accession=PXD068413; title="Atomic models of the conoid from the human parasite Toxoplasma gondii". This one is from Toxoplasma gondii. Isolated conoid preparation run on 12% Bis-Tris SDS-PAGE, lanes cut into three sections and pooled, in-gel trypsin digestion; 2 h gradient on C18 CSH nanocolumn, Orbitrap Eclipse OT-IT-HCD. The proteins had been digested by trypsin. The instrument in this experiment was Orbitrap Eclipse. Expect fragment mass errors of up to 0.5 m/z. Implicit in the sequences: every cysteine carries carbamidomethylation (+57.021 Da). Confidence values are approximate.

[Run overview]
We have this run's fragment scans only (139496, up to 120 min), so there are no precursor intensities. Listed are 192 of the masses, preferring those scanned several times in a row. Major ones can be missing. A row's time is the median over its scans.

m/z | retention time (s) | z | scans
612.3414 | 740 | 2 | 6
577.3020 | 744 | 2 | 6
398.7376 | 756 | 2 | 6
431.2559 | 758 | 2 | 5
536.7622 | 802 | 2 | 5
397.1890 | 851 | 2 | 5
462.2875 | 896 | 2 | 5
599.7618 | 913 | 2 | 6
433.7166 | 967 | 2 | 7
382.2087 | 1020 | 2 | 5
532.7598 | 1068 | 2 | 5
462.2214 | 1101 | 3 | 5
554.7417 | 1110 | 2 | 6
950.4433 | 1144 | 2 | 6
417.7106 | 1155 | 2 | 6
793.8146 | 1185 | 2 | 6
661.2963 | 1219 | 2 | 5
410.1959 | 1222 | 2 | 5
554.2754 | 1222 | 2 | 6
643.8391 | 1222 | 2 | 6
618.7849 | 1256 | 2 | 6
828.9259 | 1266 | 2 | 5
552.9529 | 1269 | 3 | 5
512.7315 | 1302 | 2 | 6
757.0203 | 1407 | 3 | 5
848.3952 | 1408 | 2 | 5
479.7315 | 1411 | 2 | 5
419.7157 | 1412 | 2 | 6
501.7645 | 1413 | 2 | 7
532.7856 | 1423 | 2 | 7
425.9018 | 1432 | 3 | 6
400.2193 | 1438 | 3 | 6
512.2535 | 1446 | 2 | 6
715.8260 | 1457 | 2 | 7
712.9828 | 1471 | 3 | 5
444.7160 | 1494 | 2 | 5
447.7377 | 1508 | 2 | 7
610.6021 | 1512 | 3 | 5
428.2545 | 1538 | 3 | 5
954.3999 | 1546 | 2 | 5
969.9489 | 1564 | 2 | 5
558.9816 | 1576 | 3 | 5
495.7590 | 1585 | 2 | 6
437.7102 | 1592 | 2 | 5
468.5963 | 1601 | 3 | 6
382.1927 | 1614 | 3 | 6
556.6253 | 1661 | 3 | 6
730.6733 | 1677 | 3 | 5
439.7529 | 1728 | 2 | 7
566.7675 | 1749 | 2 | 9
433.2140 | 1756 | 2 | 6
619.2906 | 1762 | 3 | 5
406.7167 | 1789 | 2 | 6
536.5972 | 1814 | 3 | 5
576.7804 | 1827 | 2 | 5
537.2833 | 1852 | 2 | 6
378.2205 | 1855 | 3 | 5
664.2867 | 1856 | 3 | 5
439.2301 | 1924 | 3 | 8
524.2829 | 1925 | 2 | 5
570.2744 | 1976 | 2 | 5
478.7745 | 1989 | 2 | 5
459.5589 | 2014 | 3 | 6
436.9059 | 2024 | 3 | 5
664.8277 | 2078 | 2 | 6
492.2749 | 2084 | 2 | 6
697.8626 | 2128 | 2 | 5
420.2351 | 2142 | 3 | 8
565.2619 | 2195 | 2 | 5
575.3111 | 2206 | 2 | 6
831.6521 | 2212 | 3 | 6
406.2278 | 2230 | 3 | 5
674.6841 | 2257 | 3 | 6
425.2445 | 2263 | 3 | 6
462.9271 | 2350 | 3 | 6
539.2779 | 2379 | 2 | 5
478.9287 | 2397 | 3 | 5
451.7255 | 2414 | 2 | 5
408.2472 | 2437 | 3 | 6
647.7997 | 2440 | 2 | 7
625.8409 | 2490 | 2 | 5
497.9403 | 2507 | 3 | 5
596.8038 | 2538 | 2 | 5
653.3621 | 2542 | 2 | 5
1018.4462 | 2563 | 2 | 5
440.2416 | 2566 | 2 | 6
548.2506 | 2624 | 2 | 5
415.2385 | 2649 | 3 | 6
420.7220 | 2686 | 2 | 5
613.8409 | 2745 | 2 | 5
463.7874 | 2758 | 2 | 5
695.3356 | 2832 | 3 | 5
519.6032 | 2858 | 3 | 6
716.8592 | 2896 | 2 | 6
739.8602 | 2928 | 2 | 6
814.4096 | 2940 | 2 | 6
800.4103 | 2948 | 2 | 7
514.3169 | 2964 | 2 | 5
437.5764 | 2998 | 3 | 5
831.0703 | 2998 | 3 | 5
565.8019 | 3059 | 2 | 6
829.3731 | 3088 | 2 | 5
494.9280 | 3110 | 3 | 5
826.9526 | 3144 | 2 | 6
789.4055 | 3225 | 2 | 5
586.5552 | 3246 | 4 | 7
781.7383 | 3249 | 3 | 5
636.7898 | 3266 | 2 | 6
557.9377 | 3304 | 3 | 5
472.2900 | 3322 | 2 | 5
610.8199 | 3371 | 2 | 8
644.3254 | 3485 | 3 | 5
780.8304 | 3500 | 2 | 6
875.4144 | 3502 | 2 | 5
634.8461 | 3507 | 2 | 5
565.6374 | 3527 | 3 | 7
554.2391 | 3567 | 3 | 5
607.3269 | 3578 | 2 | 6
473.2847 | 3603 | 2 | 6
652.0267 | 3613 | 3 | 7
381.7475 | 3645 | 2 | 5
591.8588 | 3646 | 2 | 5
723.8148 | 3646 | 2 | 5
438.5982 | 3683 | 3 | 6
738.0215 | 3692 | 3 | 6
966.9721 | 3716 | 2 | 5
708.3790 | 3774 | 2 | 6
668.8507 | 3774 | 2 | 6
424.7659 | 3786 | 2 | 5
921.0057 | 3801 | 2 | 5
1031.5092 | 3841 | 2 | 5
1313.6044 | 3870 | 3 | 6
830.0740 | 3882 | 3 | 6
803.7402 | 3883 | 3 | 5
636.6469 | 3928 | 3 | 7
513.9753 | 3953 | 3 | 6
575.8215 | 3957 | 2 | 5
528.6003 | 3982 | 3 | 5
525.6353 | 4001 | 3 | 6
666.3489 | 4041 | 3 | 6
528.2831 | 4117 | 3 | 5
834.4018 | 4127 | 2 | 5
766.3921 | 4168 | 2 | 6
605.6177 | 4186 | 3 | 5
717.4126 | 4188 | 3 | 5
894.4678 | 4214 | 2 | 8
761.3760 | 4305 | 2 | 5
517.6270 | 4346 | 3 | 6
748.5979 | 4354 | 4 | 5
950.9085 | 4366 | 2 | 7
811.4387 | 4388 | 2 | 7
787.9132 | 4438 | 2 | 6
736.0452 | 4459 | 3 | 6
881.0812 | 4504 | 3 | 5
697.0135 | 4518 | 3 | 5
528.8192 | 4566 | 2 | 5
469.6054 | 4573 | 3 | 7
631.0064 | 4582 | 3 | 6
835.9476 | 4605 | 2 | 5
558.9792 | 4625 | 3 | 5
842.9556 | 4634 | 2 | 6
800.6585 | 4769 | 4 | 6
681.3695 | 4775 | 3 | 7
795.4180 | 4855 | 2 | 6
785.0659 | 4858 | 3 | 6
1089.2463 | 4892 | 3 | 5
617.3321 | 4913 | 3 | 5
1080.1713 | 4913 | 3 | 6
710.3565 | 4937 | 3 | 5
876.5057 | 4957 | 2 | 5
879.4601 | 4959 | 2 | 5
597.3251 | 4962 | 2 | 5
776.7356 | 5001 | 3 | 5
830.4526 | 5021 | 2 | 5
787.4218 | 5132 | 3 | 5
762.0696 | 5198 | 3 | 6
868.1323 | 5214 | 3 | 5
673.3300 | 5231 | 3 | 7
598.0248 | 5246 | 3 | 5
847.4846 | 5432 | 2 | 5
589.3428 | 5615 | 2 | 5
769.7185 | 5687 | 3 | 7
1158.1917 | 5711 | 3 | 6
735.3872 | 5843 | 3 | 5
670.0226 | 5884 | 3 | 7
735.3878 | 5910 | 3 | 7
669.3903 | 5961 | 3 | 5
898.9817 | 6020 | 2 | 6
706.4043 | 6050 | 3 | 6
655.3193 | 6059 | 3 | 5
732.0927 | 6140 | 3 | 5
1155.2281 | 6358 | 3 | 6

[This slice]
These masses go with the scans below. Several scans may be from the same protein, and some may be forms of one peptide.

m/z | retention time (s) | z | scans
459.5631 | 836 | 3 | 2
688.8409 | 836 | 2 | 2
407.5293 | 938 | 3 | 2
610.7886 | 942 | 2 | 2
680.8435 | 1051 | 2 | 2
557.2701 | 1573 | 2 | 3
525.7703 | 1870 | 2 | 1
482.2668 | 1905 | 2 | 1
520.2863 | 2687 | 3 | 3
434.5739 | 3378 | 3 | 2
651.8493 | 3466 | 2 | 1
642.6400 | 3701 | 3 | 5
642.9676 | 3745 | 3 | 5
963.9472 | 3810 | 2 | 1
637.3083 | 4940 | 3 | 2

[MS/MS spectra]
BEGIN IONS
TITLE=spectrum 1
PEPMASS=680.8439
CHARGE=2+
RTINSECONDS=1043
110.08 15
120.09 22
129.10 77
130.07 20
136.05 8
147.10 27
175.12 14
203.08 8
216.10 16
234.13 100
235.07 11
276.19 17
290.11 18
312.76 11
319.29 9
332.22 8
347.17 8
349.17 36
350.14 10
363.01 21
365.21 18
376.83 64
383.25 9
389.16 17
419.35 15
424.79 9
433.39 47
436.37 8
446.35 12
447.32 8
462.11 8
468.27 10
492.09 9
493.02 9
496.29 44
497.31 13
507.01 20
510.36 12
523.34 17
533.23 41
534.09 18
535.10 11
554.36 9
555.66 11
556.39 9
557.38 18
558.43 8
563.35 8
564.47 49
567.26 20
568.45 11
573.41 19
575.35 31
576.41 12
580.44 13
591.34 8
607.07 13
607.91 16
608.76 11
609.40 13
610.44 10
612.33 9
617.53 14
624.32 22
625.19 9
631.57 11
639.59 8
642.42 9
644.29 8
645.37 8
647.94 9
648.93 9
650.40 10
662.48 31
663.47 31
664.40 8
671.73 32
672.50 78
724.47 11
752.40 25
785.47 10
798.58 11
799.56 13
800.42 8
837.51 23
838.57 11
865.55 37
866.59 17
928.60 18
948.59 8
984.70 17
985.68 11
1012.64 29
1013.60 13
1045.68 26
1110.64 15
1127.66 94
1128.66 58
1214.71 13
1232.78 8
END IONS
Assigned peaks: 110.08 -> immonium H | 120.09 -> immonium F | 129.10 -> a1 | 147.10 -> y1 | 234.13 -> y2 | 332.22 -> y3-NH3 | 347.17 -> b3-H2O | 349.17 -> y3 | 350.14 -> y3 isotope | 365.21 -> b3 | 376.83 -> b6++ | 433.39 -> y7++ or b7++ | 468.27 -> a4 | 496.29 -> y4 or b4 | 564.47 -> b9++ | 609.40 -> y5 | 624.32 -> b5 | 625.19 -> b5 isotope | 671.73 -> precursor-H2O++ | 752.40 -> b6 | 865.55 -> y7 | 866.59 -> y7 isotope | 1012.64 -> b8 | 1013.60 -> b8 isotope | 1110.64 -> b9-NH3 | 1127.66 -> b9 | 1128.66 -> b9 isotope | 1214.71 -> b10
ID: RAHMQQLFDSK
Conf.: high
Source protein: 60S ribosomal protein L18a (RPL18A, A0A125YSP5)

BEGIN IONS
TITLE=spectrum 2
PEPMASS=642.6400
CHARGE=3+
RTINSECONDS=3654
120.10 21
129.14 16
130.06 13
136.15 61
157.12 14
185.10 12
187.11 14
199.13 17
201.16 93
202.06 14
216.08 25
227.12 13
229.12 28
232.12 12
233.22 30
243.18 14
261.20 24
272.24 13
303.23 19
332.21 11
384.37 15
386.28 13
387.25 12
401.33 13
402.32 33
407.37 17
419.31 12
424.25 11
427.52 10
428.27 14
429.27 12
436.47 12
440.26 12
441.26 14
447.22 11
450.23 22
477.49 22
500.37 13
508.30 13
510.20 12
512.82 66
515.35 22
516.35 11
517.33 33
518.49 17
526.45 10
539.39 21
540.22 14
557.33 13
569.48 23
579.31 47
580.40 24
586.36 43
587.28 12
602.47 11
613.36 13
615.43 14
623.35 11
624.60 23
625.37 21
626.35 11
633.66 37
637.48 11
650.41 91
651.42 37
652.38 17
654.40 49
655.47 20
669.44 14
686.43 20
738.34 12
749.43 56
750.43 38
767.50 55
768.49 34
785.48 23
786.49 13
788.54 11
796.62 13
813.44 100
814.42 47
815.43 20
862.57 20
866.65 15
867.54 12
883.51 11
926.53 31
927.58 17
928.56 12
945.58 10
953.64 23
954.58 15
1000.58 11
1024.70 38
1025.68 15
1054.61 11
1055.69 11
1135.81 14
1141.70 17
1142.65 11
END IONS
Assigned peaks: 136.15 -> immonium Y | 201.16 -> a2 | 229.12 -> b2 | 232.12 -> y2 | 303.23 -> y3 | 407.37 -> y7++ | 450.23 -> y4 | 557.33 -> b11++ | 579.31 -> y5 | 615.43 -> b6 | 650.41 -> y6 | 651.42 -> y6 isotope | 686.43 -> b7 | 785.48 -> b8 | 786.49 -> b8 isotope | 813.44 -> y7 | 814.42 -> y7 isotope | 926.53 -> y8 | 927.58 -> y8 isotope | 1000.58 -> b10 | 1054.61 -> y9 | 1141.70 -> y10 | 1142.65 -> y10 isotope
ID: DISQNGAVSQLYAEM[Oxidation]AGR
Conf.: high
Source protein: 60S ribosomal protein L18a (RPL18A, A0A125YSP5)

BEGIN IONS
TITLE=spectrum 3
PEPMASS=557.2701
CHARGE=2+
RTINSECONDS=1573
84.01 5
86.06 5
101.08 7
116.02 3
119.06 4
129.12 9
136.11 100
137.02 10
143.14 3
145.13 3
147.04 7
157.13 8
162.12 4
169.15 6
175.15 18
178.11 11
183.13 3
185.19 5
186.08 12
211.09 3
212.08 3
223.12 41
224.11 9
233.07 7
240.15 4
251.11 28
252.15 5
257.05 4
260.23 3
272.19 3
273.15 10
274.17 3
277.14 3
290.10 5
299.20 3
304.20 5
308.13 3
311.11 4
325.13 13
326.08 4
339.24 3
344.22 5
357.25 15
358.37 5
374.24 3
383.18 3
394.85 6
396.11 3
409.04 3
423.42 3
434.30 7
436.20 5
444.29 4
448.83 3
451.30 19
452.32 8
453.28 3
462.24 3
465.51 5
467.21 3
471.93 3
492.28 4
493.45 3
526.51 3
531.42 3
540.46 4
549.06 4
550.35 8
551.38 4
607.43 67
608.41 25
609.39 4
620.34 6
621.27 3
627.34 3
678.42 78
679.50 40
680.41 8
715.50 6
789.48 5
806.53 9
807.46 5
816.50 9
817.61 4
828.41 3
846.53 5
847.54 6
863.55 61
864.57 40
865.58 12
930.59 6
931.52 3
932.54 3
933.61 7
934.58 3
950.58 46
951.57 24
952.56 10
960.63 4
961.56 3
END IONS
Assigned peaks: 157.13 -> y1-H2O | 175.15 -> y1 | 223.12 -> a2 | 233.07 -> b2-H2O | 251.11 -> b2 | 290.10 -> b3-H2O | 304.20 -> y2 | 308.13 -> b3 | 434.30 -> y3-NH3 | 436.20 -> b4 | 451.30 -> y3 | 452.32 -> y3 isotope | 550.35 -> y4 | 607.43 -> y5 | 608.41 -> y5 isotope | 678.42 -> y6 | 679.50 -> y6 isotope | 789.48 -> y7-NH3 | 806.53 -> y7 | 807.46 -> y7 isotope | 846.53 -> y8-NH3 | 863.55 -> y8 | 864.57 -> y8 isotope | 950.58 -> y9 | 951.57 -> y9 isotope
ID: YSGQAGVFER
Conf.: high
Source protein: RNA-binding protein 8A family protein (TGME49_233230, A0A125YP41)

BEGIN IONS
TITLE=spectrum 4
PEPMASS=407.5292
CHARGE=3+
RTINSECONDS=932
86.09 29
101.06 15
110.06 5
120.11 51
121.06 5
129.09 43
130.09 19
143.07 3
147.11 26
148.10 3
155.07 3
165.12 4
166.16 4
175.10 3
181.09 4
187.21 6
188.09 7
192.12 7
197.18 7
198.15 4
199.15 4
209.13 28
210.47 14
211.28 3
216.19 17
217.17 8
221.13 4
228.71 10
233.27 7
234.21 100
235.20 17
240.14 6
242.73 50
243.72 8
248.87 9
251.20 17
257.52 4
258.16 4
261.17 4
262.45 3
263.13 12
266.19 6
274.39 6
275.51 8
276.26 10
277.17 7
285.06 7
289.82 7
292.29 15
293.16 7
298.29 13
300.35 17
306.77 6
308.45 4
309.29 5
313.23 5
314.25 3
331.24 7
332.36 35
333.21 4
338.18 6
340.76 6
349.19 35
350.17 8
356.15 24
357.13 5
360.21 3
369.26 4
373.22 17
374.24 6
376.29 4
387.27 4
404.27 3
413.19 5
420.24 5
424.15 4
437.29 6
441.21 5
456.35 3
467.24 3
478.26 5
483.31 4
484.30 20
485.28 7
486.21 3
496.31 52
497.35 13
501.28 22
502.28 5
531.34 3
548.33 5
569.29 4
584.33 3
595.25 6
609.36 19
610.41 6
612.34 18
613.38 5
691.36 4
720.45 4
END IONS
Against scan 1, this peptide measures about 140.11 Da lighter. Recurring here: that scan's y1, y2, y3 and y5. Moved by the same mass: that scan's b5 to 484.30 (b4 here), b6 to 612.34 (b5 here).
Assigned peaks: 86.09 -> immonium L/I | 110.06 -> immonium H | 120.11 -> immonium F | 129.09 -> y1-H2O | 147.11 -> y1 | 209.13 -> b2 | 216.19 -> y2-H2O | 234.21 -> y2 | 242.73 -> b4++ | 248.87 -> y4++ | 331.24 -> y3-H2O | 338.18 -> b3-H2O | 349.19 -> y3 | 350.17 -> y3 isotope | 356.15 -> b3 | 357.13 -> b3 isotope | 484.30 -> b4 | 496.31 -> y4 | 497.35 -> y4 isotope | 609.36 -> y5 | 610.41 -> y5 isotope | 612.34 -> b5 | 613.38 -> b5 isotope
ID: AHM[Oxidation]QQLFDSK
Conf.: high
Source protein: 60S ribosomal protein L18a (RPL18A, A0A125YSP5)

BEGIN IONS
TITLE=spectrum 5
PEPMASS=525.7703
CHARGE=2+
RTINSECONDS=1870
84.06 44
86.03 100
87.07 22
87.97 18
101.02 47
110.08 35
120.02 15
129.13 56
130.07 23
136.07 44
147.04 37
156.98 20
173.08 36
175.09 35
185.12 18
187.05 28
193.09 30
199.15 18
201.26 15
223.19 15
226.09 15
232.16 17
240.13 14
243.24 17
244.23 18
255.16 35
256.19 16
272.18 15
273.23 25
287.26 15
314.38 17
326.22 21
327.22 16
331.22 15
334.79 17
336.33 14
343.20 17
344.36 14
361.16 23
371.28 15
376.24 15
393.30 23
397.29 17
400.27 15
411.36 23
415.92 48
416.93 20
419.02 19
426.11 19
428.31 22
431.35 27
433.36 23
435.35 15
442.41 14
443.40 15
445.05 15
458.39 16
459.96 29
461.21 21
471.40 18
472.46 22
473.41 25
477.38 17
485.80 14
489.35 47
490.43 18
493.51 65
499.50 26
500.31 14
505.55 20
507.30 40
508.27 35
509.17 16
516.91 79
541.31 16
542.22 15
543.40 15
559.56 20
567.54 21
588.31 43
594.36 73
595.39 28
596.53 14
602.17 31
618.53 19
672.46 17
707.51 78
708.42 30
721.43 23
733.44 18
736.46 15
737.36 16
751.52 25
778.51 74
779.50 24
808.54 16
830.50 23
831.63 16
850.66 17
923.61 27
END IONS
Assigned peaks: 86.03 -> immonium L/I | 175.09 -> y1 | 255.16 -> b3-H2O | 273.23 -> b3 | 326.22 -> b4-H2O | 376.24 -> y3-NH3 | 393.30 -> y3 | 489.35 -> y4-H2O | 490.43 -> y4-H2O isotope | 507.30 -> y4 | 516.91 -> precursor-H2O++ | 594.36 -> y5 | 595.39 -> y5 isotope | 707.51 -> y6 | 708.42 -> y6 isotope | 778.51 -> y7 | 779.50 -> y7 isotope
ID: NGTALSNAFR
Conf.: high
Source protein: Transmembrane protein (TGME49_236550, A0A125YSL4)

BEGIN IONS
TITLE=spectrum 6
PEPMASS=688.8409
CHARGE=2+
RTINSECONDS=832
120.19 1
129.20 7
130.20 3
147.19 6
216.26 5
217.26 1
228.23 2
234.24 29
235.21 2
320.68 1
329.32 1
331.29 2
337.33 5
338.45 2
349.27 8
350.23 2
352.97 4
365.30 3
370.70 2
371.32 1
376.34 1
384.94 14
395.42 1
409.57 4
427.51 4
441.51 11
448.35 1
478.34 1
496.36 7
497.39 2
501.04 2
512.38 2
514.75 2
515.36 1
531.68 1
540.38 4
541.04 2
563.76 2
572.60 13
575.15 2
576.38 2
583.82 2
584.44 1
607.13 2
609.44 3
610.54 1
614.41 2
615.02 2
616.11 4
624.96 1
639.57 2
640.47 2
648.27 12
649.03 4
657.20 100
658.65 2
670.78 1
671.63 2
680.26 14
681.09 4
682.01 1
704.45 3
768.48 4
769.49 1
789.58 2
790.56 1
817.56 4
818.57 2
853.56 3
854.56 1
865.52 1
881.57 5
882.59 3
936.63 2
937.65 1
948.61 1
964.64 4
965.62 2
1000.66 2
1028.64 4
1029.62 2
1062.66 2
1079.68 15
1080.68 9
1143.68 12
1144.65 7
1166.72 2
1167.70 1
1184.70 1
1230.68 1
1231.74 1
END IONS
Compared with scan 1, this peptide measures about 15.99 Da heavier. The peaks in common include that scan's b3, y1, y2, y3 and y5. Shifted by that mass, divided by the ion's charge: scan 1's b5 to 640.47, b6 to 768.48, b6++ to 384.94, b8 to 1028.64, b9 to 1143.68.
Assigned peaks: 147.19 -> y1 | 216.26 -> y2-H2O | 234.24 -> y2 | 337.33 -> a3 | 349.27 -> y3 | 350.23 -> y3 isotope | 365.30 -> b3 | 384.94 -> b6++ | 441.51 -> b7++ | 496.36 -> y4 | 497.39 -> y4 isotope | 572.60 -> b9++ | 609.44 -> y5 | 610.54 -> y5 isotope | 640.47 -> b5 | 680.26 -> precursor-H2O++ | 768.48 -> b6 | 769.49 -> b6 isotope | 853.56 -> a7 | 881.57 -> b7 | 882.59 -> b7 isotope | 1028.64 -> b8 | 1029.62 -> b8 isotope | 1143.68 -> b9 | 1144.65 -> b9 isotope
ID: RAHM[Oxidation]QQLFDSK
Conf.: high
Source protein: 60S ribosomal protein L18a (RPL18A, A0A125YSP5)

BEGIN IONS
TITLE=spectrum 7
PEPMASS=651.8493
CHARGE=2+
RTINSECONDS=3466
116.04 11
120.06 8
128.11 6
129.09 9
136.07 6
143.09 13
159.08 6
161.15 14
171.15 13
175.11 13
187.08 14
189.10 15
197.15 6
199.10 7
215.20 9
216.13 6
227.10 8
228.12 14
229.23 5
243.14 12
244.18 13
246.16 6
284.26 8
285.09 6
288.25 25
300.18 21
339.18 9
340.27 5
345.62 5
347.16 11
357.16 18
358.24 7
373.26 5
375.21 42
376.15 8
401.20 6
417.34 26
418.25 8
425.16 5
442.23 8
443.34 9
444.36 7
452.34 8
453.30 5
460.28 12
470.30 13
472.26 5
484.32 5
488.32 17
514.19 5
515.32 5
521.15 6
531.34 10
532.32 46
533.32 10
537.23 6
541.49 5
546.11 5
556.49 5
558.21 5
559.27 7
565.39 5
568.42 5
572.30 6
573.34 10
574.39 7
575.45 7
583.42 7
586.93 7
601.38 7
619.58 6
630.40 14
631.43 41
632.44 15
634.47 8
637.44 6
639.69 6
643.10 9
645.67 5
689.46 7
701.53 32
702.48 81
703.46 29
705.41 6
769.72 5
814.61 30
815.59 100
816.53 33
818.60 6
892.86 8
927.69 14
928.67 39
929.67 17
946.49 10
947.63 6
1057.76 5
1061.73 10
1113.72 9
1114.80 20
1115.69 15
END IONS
Assigned peaks: 161.15 -> a2 | 171.15 -> b2-H2O | 175.11 -> y1 | 189.10 -> b2 | 228.12 -> b3-H2O | 246.16 -> b3 | 288.25 -> y2 | 347.16 -> a4 | 357.16 -> b4-H2O | 375.21 -> b4 | 376.15 -> b4 isotope | 417.34 -> y3 | 418.25 -> y3 isotope | 460.28 -> a5 | 470.30 -> b5-H2O | 488.32 -> b5 | 515.32 -> y4-NH3 | 532.32 -> y4 | 533.32 -> y4 isotope | 583.42 -> b6-H2O | 601.38 -> b6 | 631.43 -> y5 | 632.44 -> y5 isotope | 643.10 -> precursor-H2O++ | 702.48 -> y6 | 703.46 -> y6 isotope | 815.59 -> y7 | 816.53 -> y7 isotope | 928.67 -> y8 | 929.67 -> y8 isotope | 1057.76 -> y9 | 1114.80 -> y10 | 1115.69 -> y10 isotope
ID: STGEILAVN[Deamidated]EIR
Conf.: fairly high
Source protein: 60S ribosomal protein L18a (RPL18A, A0A125YSP5)

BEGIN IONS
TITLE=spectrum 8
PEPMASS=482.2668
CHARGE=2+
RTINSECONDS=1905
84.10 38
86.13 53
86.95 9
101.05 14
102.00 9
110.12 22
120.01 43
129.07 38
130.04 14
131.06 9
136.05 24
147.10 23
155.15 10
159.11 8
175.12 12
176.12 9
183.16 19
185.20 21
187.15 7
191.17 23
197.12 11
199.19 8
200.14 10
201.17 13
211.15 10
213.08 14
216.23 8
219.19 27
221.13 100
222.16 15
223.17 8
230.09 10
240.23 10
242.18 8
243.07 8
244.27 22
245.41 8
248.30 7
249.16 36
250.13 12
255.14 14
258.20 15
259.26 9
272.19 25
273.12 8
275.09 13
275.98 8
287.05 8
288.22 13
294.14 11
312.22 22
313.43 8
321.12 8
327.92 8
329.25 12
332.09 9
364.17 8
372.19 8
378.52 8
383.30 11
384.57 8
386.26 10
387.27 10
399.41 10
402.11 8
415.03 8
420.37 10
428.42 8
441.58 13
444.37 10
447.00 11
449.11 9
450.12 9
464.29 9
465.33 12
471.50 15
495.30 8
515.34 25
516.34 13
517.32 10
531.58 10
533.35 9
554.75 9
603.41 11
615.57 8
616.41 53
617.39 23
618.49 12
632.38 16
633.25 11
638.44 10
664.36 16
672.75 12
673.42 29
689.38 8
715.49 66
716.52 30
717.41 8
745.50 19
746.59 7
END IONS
Assigned peaks: 120.01 -> immonium F | 175.12 -> y1 | 221.13 -> a2 | 249.16 -> b2 | 255.14 -> y2-NH3 | 272.19 -> y2 | 312.22 -> y3-NH3 | 329.25 -> y3 | 515.34 -> y5 | 616.41 -> y6 | 715.49 -> y7 | 716.52 -> y7 isotope
ID: TFVTSVGPR
Conf.: high
Source protein: Transmembrane protein (TGME49_236550, A0A125YSL4)

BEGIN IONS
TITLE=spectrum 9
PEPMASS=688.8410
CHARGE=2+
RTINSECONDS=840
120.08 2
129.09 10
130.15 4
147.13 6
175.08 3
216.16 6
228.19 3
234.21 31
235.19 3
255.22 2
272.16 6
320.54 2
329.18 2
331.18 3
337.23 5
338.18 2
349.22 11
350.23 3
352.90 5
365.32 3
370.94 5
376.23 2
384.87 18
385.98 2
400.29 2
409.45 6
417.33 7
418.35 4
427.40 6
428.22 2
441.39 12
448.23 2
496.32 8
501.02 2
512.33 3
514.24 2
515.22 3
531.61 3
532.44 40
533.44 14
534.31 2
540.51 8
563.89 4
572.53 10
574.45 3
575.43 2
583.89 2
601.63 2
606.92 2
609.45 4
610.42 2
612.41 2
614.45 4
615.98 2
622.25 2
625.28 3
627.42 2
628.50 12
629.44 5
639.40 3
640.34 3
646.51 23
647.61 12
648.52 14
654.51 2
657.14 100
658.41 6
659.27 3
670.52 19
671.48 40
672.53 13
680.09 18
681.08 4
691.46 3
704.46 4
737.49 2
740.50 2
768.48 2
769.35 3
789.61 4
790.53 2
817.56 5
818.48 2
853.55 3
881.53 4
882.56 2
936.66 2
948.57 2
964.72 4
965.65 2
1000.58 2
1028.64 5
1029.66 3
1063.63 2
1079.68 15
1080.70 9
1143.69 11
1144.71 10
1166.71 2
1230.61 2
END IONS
Same precursor as scan 6 and at about the same time. The peaks in common include scan 6's b8, b9, b9++, y1, y2, y3, y4 and y5.
Assigned peaks: 120.08 -> immonium F | 129.09 -> a1 or y1-H2O | 147.13 -> y1 | 216.16 -> y2-H2O | 228.19 -> b2 | 234.21 -> y2 | 331.18 -> y3-H2O | 337.23 -> a3 | 349.22 -> y3 | 350.23 -> y3 isotope | 365.32 -> b3 | 384.87 -> b6++ | 441.39 -> b7++ | 496.32 -> y4 | 512.33 -> b4 | 572.53 -> b9++ | 609.45 -> y5 | 610.42 -> y5 isotope | 680.09 -> precursor-H2O++ | 737.49 -> y6 | 768.48 -> b6 | 853.55 -> a7 | 881.53 -> b7 | 882.56 -> b7 isotope | 1028.64 -> b8 | 1029.66 -> b8 isotope | 1143.69 -> b9 | 1144.71 -> b9 isotope | 1230.61 -> b10
ID: RAHM[Oxidation]QQLFDSK
Conf.: high
Source protein: 60S ribosomal protein L18a (RPL18A, A0A125YSP5)

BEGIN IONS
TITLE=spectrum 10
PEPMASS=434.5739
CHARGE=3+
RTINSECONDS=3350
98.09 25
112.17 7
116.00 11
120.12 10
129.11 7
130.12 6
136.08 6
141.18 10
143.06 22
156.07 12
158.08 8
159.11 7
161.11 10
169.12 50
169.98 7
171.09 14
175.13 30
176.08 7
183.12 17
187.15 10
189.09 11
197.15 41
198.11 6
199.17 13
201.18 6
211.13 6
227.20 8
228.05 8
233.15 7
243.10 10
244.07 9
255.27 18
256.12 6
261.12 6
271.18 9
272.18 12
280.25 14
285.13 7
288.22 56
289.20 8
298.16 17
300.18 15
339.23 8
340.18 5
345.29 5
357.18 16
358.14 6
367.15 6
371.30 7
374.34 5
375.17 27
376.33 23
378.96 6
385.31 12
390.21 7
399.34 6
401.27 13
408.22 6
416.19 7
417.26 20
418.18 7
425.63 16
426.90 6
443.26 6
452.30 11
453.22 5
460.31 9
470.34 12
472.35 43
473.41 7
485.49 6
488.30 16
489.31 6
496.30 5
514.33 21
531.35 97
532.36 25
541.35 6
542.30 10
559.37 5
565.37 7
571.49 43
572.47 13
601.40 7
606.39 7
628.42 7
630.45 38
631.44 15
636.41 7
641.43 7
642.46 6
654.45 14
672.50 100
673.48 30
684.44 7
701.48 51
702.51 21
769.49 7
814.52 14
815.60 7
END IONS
Compared with scan 7, this peptide measures about 0.98 Da lighter. Recurring here: scan 7's b2, b4, b5, b6, y1, y2 and y3.
Assigned peaks: 161.11 -> a2 | 171.09 -> b2-H2O | 175.13 -> y1 | 189.09 -> b2 | 288.22 -> y2 | 357.18 -> b4-H2O | 375.17 -> b4 | 417.26 -> y3 | 418.18 -> y3 isotope | 460.31 -> a5 | 488.30 -> b5 | 489.31 -> b5 isotope | 514.33 -> y4-NH3 | 531.35 -> y4 | 532.36 -> y4 isotope | 601.40 -> b6 | 630.45 -> y5 | 631.44 -> y5 isotope | 654.45 -> b7-H2O | 672.50 -> b7 | 673.48 -> b7 isotope | 701.48 -> y6 | 702.51 -> y6 isotope | 814.52 -> y7 | 815.60 -> y7 isotope
ID: STGEILAVNEIR
Conf.: high
Source protein: 60S ribosomal protein L18a (RPL18A, A0A125YSP5)

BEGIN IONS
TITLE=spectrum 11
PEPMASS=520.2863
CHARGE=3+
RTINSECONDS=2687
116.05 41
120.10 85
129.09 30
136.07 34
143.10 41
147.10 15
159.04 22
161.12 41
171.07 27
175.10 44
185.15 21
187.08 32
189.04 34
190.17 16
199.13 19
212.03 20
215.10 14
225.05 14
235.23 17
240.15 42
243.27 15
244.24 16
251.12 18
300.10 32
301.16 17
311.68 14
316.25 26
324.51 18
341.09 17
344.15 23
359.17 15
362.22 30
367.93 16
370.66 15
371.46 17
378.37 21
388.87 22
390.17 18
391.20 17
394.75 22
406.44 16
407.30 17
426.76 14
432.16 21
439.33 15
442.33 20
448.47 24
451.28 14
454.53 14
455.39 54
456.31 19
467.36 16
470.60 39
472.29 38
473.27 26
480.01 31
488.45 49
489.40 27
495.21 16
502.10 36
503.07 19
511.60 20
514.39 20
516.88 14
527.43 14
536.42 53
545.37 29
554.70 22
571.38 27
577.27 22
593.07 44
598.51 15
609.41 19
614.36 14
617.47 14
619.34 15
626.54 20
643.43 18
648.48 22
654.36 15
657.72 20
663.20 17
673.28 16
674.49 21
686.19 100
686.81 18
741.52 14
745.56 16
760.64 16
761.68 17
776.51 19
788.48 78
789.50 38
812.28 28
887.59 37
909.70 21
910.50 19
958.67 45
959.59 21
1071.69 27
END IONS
Against scan 10, the neutral mass is about 257.14 Da heavier. The peaks in common include scan 10's b2 and b5. Moved by the same mass: scan 10's y1 to 432.16 (y3 here), y2 to 545.37 (y4 here), y3 to 674.49 (y5 here), y4 to 788.48 (y6 here), y5 to 887.59 (y7 here).
Assigned peaks: 147.10 -> y1 | 161.12 -> a2 | 189.04 -> b2 | 432.16 -> y3 | 480.01 -> y8++ | 488.45 -> b5 | 527.43 -> y4-H2O or y9-H2O++ | 536.42 -> y9++ | 545.37 -> y4 | 593.07 -> y10++ | 657.72 -> y11++ | 674.49 -> y5 | 686.19 -> y12++ | 788.48 -> y6 | 789.50 -> y6 isotope | 887.59 -> y7 | 958.67 -> y8 | 959.59 -> y8 isotope | 1071.69 -> y9
ID: STGEILAVNEIREK
Conf.: high
Source protein: 60S ribosomal protein L18a (RPL18A, A0A125YSP5)

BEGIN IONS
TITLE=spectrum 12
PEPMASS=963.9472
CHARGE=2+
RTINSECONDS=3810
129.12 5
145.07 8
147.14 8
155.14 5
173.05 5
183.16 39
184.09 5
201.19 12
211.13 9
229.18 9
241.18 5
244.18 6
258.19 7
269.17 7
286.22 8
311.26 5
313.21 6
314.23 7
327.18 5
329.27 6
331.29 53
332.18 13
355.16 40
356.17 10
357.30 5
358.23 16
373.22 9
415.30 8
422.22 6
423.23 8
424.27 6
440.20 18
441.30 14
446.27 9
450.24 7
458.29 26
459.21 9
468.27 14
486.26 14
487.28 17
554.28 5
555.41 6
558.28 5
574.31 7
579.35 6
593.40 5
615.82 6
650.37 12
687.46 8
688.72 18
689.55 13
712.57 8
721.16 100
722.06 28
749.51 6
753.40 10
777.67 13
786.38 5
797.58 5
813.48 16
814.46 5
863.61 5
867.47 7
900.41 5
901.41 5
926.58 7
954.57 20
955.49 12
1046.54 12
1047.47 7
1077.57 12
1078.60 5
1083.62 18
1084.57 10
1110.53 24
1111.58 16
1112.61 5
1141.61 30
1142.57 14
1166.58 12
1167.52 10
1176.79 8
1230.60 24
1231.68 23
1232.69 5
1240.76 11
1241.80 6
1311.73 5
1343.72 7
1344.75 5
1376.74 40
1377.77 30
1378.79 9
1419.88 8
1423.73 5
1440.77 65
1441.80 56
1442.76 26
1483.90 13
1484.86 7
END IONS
Against scan 2, the neutral mass is about 0.98 Da heavier. The peaks in common include scan 2's b2, y4, y5, y6, y7, y8 and y10.
Assigned peaks: 201.19 -> a2 | 211.13 -> b2-H2O | 229.18 -> b2 | 286.22 -> y3-NH3 | 450.24 -> y4 | 579.35 -> y5 | 650.37 -> y6 | 687.46 -> b7 | 786.38 -> b8 | 813.48 -> y7 | 814.46 -> y7 isotope | 926.58 -> y8 | 1141.61 -> y10 | 1142.57 -> y10 isotope | 1240.76 -> y11 | 1241.80 -> y11 isotope | 1311.73 -> y12 | 1483.90 -> y14 | 1484.86 -> y14 isotope
ID: DISQN[Deamidated]GAVSQLYAEM[Oxidation]AGR
Conf.: medium
Source protein: 60S ribosomal protein L18a (RPL18A, A0A125YSP5), if the peptide is right

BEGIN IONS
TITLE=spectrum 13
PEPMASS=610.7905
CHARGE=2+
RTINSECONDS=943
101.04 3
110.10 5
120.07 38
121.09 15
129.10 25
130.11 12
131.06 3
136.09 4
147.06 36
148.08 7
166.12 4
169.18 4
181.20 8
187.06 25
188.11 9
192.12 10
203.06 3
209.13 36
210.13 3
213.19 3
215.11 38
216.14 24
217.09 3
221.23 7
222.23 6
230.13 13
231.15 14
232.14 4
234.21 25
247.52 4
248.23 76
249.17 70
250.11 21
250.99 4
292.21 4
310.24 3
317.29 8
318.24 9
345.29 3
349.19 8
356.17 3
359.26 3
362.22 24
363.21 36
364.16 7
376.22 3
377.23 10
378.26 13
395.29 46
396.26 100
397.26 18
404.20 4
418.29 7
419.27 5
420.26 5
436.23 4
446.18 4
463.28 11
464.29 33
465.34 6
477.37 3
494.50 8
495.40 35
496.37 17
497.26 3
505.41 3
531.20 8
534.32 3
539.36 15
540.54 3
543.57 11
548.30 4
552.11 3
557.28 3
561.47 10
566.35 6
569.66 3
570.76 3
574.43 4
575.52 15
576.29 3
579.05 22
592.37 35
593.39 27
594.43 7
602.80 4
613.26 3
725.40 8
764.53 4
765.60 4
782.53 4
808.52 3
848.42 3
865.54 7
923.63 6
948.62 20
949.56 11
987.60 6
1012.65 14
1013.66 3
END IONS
The same neutral mass as scan 4, at another charge and at about the same time. The peaks in common include scan 4's b2, b3, y1, y2 and y3.
Assigned peaks: 110.10 -> immonium H | 120.07 -> immonium F | 129.10 -> y1-H2O | 147.06 -> y1 | 181.20 -> a2 | 209.13 -> b2 | 234.21 -> y2 | 349.19 -> y3 | 356.17 -> b3 | 363.21 -> b6++ | 575.52 -> y9++ | 725.40 -> b6 | 848.42 -> y7-NH3 | 865.54 -> y7 | 987.60 -> b8 | 1012.65 -> y8 | 1013.66 -> y8 isotope
ID: AHM[Oxidation]QQLFDSK
Conf.: high
Source protein: 60S ribosomal protein L18a (RPL18A, A0A125YSP5)

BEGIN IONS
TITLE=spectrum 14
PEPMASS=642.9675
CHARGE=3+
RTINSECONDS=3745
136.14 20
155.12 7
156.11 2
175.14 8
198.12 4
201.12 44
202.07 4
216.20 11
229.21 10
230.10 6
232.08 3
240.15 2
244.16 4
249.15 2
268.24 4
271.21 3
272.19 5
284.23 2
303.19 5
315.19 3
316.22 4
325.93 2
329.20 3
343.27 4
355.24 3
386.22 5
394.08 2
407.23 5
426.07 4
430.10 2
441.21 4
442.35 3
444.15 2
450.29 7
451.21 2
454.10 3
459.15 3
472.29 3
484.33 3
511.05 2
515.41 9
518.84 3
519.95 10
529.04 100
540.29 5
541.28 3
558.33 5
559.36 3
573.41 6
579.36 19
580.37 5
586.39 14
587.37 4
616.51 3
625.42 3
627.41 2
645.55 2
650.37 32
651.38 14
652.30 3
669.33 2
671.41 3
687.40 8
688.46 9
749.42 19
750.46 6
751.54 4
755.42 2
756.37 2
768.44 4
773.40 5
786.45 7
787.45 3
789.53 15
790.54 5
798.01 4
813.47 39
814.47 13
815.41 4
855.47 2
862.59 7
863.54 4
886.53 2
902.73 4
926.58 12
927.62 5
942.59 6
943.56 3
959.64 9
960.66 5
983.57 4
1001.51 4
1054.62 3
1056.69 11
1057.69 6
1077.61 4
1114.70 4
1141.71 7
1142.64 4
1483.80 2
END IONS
Against scan 2, the neutral mass is about 0.98 Da heavier. Shared peaks include scan 2's y3, y4, y5, y6, y7, y8, y9 and y10.
Assigned peaks: 136.14 -> immonium Y | 175.14 -> y1 | 201.12 -> a2 | 229.21 -> b2 | 303.19 -> y3 | 316.22 -> b3 | 450.29 -> y4 | 451.21 -> y4 isotope | 579.36 -> y5 | 580.37 -> y5 isotope | 650.37 -> y6 | 651.38 -> y6 isotope | 669.33 -> b7-H2O | 687.40 -> b7 | 768.44 -> b8-H2O | 786.45 -> b8 | 787.45 -> b8 isotope | 813.47 -> y7 | 814.47 -> y7 isotope | 855.47 -> b9-H2O | 926.58 -> y8 | 927.62 -> y8 isotope | 983.57 -> b10-H2O | 1001.51 -> b10 | 1054.62 -> y9 | 1114.70 -> b11 | 1141.71 -> y10 | 1142.64 -> y10 isotope | 1483.80 -> y14
ID: DISQN[Deamidated]GAVSQLYAEM[Oxidation]AGR
Conf.: fairly high
Source protein: 60S ribosomal protein L18a (RPL18A, A0A125YSP5)

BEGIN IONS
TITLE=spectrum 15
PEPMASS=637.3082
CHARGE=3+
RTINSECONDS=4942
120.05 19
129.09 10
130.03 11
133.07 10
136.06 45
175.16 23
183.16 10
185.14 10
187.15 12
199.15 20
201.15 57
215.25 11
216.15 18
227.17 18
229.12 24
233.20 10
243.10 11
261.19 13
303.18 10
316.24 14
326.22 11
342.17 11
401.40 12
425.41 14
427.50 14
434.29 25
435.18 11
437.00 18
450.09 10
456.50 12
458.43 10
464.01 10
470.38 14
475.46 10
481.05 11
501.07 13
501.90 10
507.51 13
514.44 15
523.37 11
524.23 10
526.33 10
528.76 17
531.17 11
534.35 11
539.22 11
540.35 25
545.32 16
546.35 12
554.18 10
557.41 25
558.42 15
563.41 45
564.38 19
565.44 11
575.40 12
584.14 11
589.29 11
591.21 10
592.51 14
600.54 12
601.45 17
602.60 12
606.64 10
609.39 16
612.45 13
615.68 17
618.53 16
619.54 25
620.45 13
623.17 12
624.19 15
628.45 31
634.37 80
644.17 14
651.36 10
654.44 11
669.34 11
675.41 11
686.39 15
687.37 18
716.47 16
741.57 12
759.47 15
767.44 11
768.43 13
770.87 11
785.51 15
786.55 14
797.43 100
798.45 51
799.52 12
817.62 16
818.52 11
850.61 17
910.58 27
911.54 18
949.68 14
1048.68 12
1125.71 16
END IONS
Against scan 2, this peptide measures about 16.00 Da lighter. Shared peaks include that scan's b2, b7, b8, b11++ and y3. Shifted by that mass: that scan's y4 to 434.29, y6 to 634.37, y7 to 797.43, y8 to 910.58.
Assigned peaks: 136.06 -> immonium Y | 175.16 -> y1 | 201.15 -> a2 | 229.12 -> b2 | 303.18 -> y3 | 316.24 -> b3 | 434.29 -> y4 | 437.00 -> b9++ | 501.07 -> b10++ | 540.35 -> b5-H2O | 545.32 -> y5-H2O | 557.41 -> b11++ | 563.41 -> y5 or y10++ | 634.37 -> y6 | 669.34 -> b7-NH3 | 686.39 -> b7 | 767.44 -> b8-H2O | 768.43 -> b8-NH3 | 785.51 -> b8 | 797.43 -> y7 | 798.45 -> y7 isotope | 910.58 -> y8 | 911.54 -> y8 isotope
ID: DISQNGAVSQLYAEMAGR
Conf.: high
Source protein: 60S ribosomal protein L18a (RPL18A, A0A125YSP5)

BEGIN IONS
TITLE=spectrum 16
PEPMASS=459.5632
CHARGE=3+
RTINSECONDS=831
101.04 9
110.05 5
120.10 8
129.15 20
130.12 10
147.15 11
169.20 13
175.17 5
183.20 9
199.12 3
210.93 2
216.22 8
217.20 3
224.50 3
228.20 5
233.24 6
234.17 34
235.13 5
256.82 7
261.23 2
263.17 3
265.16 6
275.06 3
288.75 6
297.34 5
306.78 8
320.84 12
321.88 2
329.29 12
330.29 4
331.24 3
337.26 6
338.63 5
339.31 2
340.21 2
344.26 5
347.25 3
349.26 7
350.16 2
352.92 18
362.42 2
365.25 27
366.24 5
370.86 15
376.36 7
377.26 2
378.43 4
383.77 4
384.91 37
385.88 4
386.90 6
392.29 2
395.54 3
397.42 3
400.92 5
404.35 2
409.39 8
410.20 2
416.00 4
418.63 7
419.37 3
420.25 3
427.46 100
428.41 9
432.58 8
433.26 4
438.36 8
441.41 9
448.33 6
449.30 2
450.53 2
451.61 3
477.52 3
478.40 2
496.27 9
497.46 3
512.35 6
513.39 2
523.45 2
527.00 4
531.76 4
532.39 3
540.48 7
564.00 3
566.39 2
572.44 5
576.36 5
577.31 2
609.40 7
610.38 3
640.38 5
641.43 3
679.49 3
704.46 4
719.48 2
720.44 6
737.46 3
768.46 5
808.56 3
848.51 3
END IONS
The same neutral mass as scan 9, in a different charge state and at about the same time. The peaks in common include scan 9's b6++, b7++, y1, y2, y3, y4, y5 and y6.
Assigned peaks: 110.05 -> immonium H | 120.10 -> immonium F | 129.15 -> a1 or y1-H2O | 147.15 -> y1 | 183.20 -> b3++ | 228.20 -> b2 | 234.17 -> y2 | 320.84 -> b5++ | 349.26 -> y3 | 350.16 -> y3 isotope | 365.25 -> b3 | 366.24 -> b3 isotope | 384.91 -> b6++ | 441.41 -> b7++ | 496.27 -> y4 | 497.46 -> y4 isotope | 512.35 -> b4 | 513.39 -> b4 isotope | 609.40 -> y5 | 610.38 -> y5 isotope | 640.38 -> b5 | 641.43 -> b5 isotope | 737.46 -> y6 | 768.46 -> b6
ID: RAHM[Oxidation]QQLFDSK
Conf.: high
Source protein: 60S ribosomal protein L18a (RPL18A, A0A125YSP5)

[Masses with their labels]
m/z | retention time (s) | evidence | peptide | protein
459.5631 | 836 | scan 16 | RAHM[Oxidation]QQLFDSK | RPL18A
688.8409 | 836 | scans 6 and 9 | RAHM[Oxidation]QQLFDSK | RPL18A
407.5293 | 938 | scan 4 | AHM[Oxidation]QQLFDSK | RPL18A
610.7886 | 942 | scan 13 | AHM[Oxidation]QQLFDSK | RPL18A
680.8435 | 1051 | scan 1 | RAHMQQLFDSK | RPL18A
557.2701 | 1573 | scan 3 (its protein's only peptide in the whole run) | YSGQAGVFER | RNA-binding protein 8A family protein (A0A125YP41) (rests on one peptide)
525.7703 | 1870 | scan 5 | NGTALSNAFR | Transmembrane protein (A0A125YSL4)
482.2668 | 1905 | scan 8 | TFVTSVGPR | Transmembrane protein (A0A125YSL4)
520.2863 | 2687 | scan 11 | STGEILAVNEIREK | RPL18A
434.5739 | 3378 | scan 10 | STGEILAVNEIR | RPL18A
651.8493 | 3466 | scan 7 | STGEILAVN[Deamidated]EIR | RPL18A
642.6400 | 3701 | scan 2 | DISQNGAVSQLYAEM[Oxidation]AGR | RPL18A
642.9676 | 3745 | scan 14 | DISQN[Deamidated]GAVSQLYAEM[Oxidation]AGR | RPL18A
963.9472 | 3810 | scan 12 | DISQN[Deamidated]GAVSQLYAEM[Oxidation]AGR (uncertain) | RPL18A, if the peptide is right
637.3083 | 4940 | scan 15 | DISQNGAVSQLYAEMAGR | RPL18A

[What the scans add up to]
- Scans 1, 2, 4, 6, 7, 9, 10, 11, 13, 14, 15 and 16: 5 peptides of 60S ribosomal protein L18a (RPL18A, A0A125YSP5). These scans cover residues 61-74, 103-120 and 143-153 of its 183 residues. Scan 12 may belong here too.
- Scans 5 and 8: 2 peptides of Transmembrane protein (TGME49_236550, A0A125YSL4). These scans cover residues 40-48 and 71-80 of its 165 residues.